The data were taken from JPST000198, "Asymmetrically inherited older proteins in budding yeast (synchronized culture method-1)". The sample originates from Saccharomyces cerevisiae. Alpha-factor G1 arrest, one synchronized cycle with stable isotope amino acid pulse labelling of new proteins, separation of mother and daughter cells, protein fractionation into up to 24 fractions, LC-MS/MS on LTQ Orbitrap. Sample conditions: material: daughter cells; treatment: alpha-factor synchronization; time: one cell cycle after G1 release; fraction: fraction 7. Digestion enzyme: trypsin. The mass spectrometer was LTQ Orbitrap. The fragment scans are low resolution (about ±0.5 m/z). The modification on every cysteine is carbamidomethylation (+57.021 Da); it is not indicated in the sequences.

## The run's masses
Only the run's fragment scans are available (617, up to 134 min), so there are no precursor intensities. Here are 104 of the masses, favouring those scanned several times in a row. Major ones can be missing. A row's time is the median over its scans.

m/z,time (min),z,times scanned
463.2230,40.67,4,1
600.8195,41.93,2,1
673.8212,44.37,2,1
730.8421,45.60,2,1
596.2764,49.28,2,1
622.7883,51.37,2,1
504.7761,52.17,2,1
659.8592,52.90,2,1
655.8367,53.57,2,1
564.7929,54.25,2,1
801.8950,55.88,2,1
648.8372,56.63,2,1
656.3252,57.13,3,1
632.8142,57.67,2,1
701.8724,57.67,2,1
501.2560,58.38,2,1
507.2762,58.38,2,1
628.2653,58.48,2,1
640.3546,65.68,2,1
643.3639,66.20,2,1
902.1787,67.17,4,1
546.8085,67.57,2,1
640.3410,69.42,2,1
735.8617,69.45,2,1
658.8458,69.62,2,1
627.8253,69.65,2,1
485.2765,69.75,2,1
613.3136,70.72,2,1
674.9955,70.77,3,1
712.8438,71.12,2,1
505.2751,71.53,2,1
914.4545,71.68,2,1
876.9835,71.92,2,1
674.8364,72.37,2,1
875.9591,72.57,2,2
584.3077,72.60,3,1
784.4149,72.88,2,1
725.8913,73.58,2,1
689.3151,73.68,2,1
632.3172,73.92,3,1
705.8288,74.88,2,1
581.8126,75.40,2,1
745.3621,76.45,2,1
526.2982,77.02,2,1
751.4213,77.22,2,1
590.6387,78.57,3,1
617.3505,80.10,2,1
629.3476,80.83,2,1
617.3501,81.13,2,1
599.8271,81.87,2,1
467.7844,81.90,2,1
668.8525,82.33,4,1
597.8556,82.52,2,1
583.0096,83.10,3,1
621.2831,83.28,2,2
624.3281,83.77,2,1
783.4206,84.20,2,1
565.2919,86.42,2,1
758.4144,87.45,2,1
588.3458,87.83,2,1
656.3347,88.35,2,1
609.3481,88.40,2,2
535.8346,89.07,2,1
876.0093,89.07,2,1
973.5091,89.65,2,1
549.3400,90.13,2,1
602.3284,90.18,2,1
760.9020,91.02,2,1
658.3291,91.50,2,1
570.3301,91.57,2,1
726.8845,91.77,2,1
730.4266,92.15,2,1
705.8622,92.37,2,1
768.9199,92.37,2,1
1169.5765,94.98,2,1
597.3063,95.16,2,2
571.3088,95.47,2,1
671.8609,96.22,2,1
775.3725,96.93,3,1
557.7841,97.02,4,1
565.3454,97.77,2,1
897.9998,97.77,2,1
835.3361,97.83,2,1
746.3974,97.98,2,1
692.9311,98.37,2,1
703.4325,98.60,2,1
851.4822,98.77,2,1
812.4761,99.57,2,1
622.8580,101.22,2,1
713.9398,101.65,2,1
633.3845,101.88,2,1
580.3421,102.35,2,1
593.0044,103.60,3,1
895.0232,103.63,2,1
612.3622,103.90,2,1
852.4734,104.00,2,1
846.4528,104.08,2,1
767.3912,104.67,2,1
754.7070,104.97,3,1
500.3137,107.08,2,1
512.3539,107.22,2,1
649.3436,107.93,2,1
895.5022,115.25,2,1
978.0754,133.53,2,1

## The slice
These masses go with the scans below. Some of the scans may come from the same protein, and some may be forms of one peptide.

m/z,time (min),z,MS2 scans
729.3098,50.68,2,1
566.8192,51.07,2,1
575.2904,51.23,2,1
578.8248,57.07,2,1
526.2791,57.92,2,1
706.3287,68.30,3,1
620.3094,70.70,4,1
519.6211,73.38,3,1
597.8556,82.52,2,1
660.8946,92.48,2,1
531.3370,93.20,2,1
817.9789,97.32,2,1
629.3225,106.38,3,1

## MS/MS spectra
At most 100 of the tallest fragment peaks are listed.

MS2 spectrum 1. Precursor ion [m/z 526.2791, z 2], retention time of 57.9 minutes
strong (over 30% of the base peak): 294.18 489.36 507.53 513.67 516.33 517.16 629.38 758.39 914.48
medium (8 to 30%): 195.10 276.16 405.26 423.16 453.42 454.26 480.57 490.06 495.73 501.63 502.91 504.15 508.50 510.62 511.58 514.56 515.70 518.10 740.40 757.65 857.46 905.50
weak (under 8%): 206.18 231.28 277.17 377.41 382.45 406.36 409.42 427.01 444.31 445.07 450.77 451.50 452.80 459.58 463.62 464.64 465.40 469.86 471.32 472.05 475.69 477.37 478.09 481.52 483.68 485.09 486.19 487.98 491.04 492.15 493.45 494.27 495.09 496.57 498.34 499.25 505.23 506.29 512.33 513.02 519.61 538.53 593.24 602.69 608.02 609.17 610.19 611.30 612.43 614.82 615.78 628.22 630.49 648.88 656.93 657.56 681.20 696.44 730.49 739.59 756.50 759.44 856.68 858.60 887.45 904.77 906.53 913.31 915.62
Fragment annotation: y6+ 758.39, y7+ +V 857.46, y8+ +G 914.48, b2+ +HG 195.10, b3+ +V 294.18, y6-H2O+ 740.40, b3-H2O+ 276.16, precursor-H2O++ 517.16, y6+ M+1 759.44, y7+ M+1 858.60, y8+ M+1 915.62
Candidate: HGVTLDEFK[+6.0201]
Reliability: 90%

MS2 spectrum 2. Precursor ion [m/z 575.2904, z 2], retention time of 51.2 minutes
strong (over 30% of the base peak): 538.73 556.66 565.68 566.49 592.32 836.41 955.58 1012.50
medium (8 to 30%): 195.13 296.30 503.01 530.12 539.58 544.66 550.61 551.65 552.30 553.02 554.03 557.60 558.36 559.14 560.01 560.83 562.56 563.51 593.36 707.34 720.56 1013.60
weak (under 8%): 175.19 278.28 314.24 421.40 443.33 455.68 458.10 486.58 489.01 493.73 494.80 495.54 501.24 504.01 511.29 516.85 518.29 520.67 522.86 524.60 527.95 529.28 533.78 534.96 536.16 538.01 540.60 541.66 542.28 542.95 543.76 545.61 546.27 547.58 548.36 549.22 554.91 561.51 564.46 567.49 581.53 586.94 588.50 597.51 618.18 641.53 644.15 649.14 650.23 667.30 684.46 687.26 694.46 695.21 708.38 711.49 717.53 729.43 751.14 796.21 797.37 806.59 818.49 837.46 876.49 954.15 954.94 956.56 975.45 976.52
Fragment annotation: none made
Candidate: unassigned

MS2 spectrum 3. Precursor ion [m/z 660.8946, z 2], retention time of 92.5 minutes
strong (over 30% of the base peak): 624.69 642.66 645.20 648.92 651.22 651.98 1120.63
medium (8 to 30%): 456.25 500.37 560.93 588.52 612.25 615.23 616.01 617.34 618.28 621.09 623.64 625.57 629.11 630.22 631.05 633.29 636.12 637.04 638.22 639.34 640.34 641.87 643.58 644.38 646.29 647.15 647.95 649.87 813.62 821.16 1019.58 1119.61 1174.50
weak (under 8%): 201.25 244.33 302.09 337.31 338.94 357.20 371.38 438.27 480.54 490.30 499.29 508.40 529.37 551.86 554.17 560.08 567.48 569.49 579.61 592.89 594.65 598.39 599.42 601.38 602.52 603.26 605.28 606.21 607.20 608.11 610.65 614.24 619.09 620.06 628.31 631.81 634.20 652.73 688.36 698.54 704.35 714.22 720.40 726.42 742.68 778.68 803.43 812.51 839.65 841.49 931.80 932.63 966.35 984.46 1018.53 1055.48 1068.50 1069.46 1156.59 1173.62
Fragment annotation: none made
Candidate: unidentified

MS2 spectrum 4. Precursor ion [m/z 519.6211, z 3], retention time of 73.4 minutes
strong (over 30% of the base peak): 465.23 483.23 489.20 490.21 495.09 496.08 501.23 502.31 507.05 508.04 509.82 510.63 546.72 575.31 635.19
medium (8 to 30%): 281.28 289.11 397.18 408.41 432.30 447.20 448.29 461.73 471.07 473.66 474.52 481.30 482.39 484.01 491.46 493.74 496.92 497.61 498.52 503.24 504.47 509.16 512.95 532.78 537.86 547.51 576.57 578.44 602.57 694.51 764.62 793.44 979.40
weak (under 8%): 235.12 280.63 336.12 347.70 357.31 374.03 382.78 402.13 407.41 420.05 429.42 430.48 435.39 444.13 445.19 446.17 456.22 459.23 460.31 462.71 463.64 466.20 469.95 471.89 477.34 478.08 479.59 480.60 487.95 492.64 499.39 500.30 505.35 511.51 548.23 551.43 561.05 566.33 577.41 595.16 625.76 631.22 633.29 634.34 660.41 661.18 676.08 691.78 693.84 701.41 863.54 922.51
Fragment annotation: y3+ +LNR[+6.0201] 408.41, y4+ +G 465.23, y5+ +I 578.44, y6+ +G 635.19, y7+ +E 764.62, y7++ 382.78, y8+ +V 863.54, y8++ 432.30, y9++ +I 489.20, b6+ 694.51, b7+ +V 793.44, b7++ 397.18, b8+ +E 922.51, b8++ 461.73, b9+ +G 979.40, b10++ +I 546.72, b11++ +G 575.31, b9-H2O++ 481.30, b10-H2O++ 537.86, y4+ M+1 466.20
Candidate: HQVDTIVEGIGLNR[+6.0201]
Reliability: 99%

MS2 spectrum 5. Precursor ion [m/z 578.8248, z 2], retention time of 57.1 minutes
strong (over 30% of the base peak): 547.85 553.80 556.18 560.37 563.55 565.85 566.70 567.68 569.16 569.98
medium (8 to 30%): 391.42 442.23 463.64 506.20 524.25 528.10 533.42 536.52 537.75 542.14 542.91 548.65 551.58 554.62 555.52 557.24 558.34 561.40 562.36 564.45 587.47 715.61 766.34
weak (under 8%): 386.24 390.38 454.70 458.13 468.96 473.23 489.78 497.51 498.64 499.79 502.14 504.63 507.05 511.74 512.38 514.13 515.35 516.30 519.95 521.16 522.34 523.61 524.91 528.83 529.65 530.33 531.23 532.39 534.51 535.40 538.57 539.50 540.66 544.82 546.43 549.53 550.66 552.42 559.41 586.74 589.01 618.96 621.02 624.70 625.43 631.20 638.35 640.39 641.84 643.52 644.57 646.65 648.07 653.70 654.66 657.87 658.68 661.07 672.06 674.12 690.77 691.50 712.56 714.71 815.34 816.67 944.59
Fragment annotation: y3+ +PLR[+6.0201] 391.42, y5+ +PV 587.47, y7+ +GA 715.61, y9+ +QT 944.59, b4+ 442.23, b8+ 766.34, precursor-H2O++ 569.98
Candidate: DPQTGAPVPLR[+6.0201]
Reliability: 35%

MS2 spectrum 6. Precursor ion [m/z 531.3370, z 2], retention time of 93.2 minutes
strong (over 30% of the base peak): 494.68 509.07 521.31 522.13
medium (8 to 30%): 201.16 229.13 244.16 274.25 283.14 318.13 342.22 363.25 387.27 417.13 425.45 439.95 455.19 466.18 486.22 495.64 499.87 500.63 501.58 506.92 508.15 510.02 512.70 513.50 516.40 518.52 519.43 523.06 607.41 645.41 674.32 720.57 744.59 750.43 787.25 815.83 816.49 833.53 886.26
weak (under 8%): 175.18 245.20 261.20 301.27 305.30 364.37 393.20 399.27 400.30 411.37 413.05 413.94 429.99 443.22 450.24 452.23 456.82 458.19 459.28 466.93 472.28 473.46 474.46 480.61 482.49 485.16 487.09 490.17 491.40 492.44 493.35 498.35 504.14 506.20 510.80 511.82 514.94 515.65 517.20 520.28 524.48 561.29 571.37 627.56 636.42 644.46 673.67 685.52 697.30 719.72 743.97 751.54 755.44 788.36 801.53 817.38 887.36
Fragment annotation: none made
Candidate: not identified

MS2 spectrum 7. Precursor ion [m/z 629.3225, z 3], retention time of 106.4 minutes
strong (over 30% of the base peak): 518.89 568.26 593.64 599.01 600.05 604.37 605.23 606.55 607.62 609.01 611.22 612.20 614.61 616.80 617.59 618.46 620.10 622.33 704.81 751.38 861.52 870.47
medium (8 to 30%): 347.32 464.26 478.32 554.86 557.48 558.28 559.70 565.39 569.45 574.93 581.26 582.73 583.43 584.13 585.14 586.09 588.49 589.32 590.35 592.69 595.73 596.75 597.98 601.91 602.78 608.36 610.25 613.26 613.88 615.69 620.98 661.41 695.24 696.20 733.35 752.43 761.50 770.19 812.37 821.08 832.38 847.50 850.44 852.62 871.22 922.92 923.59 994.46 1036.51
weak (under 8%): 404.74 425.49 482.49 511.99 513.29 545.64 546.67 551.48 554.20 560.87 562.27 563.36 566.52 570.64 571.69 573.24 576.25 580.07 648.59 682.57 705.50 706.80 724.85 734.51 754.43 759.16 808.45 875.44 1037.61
Fragment annotation: y3+ +TVK 347.32, y4+ +M 478.32, y5+ +S 565.39, y6+ +G 622.33, y7+ +E 751.38, y8+ +V 850.44, y9++ +L 482.49, b6+ 695.24, b7+ +L 808.45, b7++ 404.74, b8+ +D 923.59, b9+ +L 1036.51, b9++ 518.89, b10++ +V 568.26, b12++ +EG 661.41, b13++ +S 704.81, b15++ +MT 821.08, b16++ +V 870.47, y7-H2O+ 733.35, y14++ or b14-H2O++ 761.50, y5+ M+1 566.52, y7-H2O+ M+1 734.51, y7+ M+1 752.43, b9+ M+1 1037.61
Candidate: HNIACVLDLVEGSMTVK
Reliability: 99%

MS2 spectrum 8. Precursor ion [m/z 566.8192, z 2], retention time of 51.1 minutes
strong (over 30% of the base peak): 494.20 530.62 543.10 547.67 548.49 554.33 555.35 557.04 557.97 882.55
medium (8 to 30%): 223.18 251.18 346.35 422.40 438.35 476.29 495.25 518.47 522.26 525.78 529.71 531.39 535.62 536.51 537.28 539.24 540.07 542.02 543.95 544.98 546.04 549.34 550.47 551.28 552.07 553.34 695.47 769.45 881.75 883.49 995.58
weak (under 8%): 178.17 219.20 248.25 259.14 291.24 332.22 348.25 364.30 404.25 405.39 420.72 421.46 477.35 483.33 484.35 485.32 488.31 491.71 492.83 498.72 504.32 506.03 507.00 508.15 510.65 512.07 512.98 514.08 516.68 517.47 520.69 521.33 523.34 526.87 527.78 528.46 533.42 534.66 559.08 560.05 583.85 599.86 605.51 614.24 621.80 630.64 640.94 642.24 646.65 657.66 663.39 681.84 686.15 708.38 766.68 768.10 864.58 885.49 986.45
Fragment annotation: y4+ 438.35, y5+ +D 553.34, y7+ +SE 769.45, y8+ +I 882.55, y9+ +I 995.58, b2+ +HI 251.18, b3+ +I 364.30, b6+ +SED 695.47, y8-H2O+ 864.58, b3-H2O+ 346.35, a2+ 223.18, precursor-H2O++ 557.97, y8+ M+1 883.49
Candidate: HIISEDALTK[+6.0201]
Reliability: 95%

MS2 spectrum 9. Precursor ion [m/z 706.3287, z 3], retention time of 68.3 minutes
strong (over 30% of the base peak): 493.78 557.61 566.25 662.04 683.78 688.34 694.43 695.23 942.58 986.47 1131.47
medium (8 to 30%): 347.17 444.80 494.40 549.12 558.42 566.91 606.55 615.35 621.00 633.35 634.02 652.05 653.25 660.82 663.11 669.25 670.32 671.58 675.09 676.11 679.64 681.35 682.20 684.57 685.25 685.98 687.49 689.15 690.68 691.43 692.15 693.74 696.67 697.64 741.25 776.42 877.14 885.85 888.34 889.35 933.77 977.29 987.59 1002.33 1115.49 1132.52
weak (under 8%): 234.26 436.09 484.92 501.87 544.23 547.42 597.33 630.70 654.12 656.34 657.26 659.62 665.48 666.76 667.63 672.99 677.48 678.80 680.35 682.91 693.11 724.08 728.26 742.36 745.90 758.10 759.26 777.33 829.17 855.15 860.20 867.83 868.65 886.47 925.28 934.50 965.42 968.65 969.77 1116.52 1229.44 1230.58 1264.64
Fragment annotation: y3+ +ISK 347.17, y5+ +SI 547.42, y6+ +D 662.04, y7+ +N 776.42, y9+ +PI 986.47, y9++ 493.78, y10+ +E 1115.49, y13++ +NFN 745.90, b7+ 741.25, b8+ +F 888.34, b8++ 444.80, b9+ +N 1002.33, b9++ 501.87, b10+ +E 1131.47, b10++ 566.25, b12++ +PI 671.58, b13++ +N 728.26, b16++ +DSI 885.85, b17++ +I 942.58, y6+ M+1 663.11, b7+ M+1 742.36, y7+ M+1 777.33, y9+ M+1 987.59, y10+ M+1 1116.52, b10+ M+1 1132.52
Candidate: HANSGCNFNEPINDSIISK
Reliability: 99%

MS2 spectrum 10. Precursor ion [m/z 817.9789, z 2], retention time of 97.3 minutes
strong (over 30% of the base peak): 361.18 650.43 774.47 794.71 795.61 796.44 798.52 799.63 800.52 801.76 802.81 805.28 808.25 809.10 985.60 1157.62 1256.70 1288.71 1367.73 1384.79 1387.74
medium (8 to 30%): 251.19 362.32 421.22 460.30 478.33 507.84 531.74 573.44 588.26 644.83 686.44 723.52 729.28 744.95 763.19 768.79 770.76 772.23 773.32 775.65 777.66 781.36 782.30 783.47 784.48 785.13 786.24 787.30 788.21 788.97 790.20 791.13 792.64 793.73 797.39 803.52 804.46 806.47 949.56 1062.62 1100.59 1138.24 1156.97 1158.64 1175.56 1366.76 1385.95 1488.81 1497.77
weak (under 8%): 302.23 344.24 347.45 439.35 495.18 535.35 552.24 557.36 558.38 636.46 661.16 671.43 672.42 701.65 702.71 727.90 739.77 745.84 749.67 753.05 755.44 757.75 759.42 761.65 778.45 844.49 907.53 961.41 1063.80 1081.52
Fragment annotation: y4+ 460.30, y5+ +L 573.44, y6+ +I 686.44, y9+ +GLE 985.60, y10+ +D 1100.59, y11+ +G 1157.62, y12+ +V 1256.70, y13+ +Q 1384.79, y14+ +I 1497.77, y14++ 749.67, b2+ +HI 251.19, b4+ +QV 478.33, b5+ +G 535.35, b6+ +D 650.43, b9+ +GLE 949.56, b10+ +I 1062.62, b10++ 531.74, b11+ +L 1175.56, b11++ 588.26, b12+ +I 1288.71, b12++ 644.83, b13+ +V 1387.74, b14+ +T 1488.81, b14++ 744.95, y7-NH3+ 798.52, y13-H2O+ 1366.76, b3-H2O+ 361.18, precursor-H2O++ 809.10, b3-H2O+ M+1 362.32, b10+ M+1 1063.80, y11+ M+1 1158.64, y13+ M+1 1385.95
Candidate: HIQVGDGLEILIVTK
Reliability: 99%

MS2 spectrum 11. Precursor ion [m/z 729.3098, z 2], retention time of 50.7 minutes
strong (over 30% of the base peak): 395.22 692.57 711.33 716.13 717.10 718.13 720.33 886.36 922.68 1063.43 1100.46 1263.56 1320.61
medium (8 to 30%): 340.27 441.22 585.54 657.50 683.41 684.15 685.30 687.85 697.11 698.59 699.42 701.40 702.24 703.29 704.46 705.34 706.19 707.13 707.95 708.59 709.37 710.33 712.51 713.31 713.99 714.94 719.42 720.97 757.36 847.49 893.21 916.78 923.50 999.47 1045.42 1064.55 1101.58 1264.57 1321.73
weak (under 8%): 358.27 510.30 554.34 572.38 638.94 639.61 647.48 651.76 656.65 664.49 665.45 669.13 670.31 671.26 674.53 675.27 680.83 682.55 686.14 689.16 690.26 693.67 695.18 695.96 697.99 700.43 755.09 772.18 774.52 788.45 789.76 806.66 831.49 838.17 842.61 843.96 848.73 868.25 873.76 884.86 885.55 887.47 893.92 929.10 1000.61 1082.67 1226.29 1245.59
Fragment annotation: y3+ +YGR 395.22, y4+ +D 510.30, y5+ +C 670.31, y6+ +S 757.36, y7+ +E 886.36, y8+ +I 999.47, y9+ +T 1100.46, y10+ +Y 1263.56, y11+ +G 1320.61, b3+ +HGY 358.27, b5+ +TI 572.38, b6+ +E 701.40, b7+ +S 788.45, b9+ +CD 1063.43, y7-H2O+ 868.25, y10-H2O+ 1245.59, b4-H2O+ 441.22, b5-H2O+ 554.34, b6-H2O+ 683.41, b9-H2O+ 1045.42, precursor-H2O++ 720.33, y5+ M+1 671.26, y7+ M+1 887.47, y8+ M+1 1000.61, b9+ M+1 1064.55, y9+ M+1 1101.58, y10+ M+1 1264.57, y11+ M+1 1321.73
Candidate: HGYTIESCDYGR
Reliability: 99%

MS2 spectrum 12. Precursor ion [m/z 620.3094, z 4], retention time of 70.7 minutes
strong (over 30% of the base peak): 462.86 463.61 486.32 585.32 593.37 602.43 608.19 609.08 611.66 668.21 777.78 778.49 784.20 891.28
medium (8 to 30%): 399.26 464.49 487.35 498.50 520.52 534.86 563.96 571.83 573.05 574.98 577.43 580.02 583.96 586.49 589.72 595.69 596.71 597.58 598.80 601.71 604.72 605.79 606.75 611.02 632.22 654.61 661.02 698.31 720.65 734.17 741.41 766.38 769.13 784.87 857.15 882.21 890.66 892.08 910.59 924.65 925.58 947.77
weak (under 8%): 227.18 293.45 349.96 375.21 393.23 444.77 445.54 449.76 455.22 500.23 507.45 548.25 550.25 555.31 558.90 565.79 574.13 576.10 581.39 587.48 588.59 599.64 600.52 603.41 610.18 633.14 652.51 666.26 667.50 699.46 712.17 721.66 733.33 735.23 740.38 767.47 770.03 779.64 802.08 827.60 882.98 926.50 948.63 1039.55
Fragment annotation: none made
Candidate: no reliable match

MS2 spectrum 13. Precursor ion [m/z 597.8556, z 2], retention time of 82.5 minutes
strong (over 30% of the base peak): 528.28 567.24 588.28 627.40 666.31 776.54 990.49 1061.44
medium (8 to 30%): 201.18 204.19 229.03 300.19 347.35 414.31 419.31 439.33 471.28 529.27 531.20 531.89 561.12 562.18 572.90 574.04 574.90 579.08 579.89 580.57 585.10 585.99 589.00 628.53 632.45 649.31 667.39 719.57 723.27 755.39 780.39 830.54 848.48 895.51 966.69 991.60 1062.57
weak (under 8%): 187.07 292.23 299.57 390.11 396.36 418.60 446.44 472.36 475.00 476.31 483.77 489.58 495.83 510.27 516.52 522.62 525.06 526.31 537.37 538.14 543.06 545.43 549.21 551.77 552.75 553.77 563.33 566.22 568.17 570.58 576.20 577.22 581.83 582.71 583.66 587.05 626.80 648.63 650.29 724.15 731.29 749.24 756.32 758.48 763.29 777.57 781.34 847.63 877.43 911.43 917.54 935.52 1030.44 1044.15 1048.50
Fragment annotation: none made
Candidate: not identified

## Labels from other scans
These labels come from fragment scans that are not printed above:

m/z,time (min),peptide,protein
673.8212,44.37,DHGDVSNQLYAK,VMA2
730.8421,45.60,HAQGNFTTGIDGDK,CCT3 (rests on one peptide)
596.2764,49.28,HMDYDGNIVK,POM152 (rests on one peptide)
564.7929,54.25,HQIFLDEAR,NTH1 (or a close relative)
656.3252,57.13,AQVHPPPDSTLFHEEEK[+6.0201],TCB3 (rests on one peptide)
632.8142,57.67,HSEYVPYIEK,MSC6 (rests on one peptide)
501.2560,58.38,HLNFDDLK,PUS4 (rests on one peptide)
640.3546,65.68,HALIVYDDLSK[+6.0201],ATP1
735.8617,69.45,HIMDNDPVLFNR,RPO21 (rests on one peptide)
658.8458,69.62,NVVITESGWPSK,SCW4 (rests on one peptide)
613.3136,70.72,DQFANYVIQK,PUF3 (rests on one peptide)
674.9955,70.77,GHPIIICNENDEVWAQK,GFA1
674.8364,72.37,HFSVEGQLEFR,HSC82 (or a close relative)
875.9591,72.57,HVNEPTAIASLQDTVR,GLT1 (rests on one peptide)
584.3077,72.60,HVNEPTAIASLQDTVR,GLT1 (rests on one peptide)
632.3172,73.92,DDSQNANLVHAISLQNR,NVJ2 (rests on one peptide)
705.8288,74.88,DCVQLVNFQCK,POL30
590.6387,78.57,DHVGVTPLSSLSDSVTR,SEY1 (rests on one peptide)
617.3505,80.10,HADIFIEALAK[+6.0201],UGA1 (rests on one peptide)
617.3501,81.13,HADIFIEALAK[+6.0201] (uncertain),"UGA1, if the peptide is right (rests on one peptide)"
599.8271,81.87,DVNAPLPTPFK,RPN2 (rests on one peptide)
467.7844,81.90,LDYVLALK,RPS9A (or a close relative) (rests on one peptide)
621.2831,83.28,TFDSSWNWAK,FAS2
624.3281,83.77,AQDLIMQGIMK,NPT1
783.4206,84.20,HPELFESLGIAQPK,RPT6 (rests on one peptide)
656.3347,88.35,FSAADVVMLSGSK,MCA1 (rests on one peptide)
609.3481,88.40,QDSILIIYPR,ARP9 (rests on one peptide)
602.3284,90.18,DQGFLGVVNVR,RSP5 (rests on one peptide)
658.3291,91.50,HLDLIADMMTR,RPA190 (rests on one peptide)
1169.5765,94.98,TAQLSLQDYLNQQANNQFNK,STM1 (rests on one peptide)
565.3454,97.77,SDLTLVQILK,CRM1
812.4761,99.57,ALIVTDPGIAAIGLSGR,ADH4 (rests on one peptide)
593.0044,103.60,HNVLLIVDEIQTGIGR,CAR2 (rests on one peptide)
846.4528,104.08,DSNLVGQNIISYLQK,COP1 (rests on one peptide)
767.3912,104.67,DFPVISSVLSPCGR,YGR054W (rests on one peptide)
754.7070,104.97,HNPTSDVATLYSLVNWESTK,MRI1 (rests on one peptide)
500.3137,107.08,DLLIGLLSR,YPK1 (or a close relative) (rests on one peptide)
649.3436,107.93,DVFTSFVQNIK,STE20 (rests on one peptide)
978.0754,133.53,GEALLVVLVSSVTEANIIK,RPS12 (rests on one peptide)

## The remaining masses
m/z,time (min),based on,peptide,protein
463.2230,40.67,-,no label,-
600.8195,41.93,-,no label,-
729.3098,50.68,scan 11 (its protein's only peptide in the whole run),HGYTIESCDYGR,YDL144C (rests on one peptide)
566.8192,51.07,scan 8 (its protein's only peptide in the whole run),HIISEDALTK[+6.0201],TIM54 (rests on one peptide)
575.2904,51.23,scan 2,no label,-
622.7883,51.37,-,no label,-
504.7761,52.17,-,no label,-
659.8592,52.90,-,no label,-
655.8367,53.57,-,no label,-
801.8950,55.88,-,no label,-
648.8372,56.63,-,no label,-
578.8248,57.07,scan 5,DPQTGAPVPLR[+6.0201] (only a guess),"ACC1, if the peptide is right"
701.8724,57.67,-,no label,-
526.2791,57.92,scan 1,HGVTLDEFK[+6.0201],NTH1
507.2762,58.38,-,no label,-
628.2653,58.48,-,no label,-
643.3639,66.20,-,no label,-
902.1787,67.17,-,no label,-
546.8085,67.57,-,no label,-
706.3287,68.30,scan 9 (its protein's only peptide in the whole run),HANSGCNFNEPINDSIISK,HDA1 (rests on one peptide)
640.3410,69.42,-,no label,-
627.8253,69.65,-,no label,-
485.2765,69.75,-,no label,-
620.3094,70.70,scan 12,no label,-
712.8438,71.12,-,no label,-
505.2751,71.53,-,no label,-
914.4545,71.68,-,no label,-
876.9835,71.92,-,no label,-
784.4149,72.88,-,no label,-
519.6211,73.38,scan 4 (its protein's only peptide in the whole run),HQVDTIVEGIGLNR[+6.0201],MCY1 (rests on one peptide)
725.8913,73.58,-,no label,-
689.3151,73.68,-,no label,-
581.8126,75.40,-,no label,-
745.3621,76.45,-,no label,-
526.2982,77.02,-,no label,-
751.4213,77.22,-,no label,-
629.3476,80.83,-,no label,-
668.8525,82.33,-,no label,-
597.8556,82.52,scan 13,no label,-
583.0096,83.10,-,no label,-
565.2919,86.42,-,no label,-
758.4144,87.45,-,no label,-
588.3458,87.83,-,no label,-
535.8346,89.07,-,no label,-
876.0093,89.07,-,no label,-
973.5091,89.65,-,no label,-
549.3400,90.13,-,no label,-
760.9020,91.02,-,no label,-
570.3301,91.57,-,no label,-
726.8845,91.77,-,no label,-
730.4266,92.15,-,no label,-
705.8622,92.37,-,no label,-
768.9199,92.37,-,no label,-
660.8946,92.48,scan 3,no label,-
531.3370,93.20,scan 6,no label,-
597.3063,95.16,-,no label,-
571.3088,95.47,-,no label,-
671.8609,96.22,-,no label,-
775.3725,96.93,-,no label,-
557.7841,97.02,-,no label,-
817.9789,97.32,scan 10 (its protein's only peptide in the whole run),HIQVGDGLEILIVTK,PRE7 (rests on one peptide)
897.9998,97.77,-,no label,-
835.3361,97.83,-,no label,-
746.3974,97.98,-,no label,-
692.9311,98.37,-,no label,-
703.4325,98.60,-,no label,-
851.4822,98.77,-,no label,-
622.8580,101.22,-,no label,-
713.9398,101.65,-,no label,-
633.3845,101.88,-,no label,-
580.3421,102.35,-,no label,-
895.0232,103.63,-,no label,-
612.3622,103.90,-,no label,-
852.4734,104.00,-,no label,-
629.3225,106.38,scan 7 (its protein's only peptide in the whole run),HNIACVLDLVEGSMTVK,KRR1 (rests on one peptide)
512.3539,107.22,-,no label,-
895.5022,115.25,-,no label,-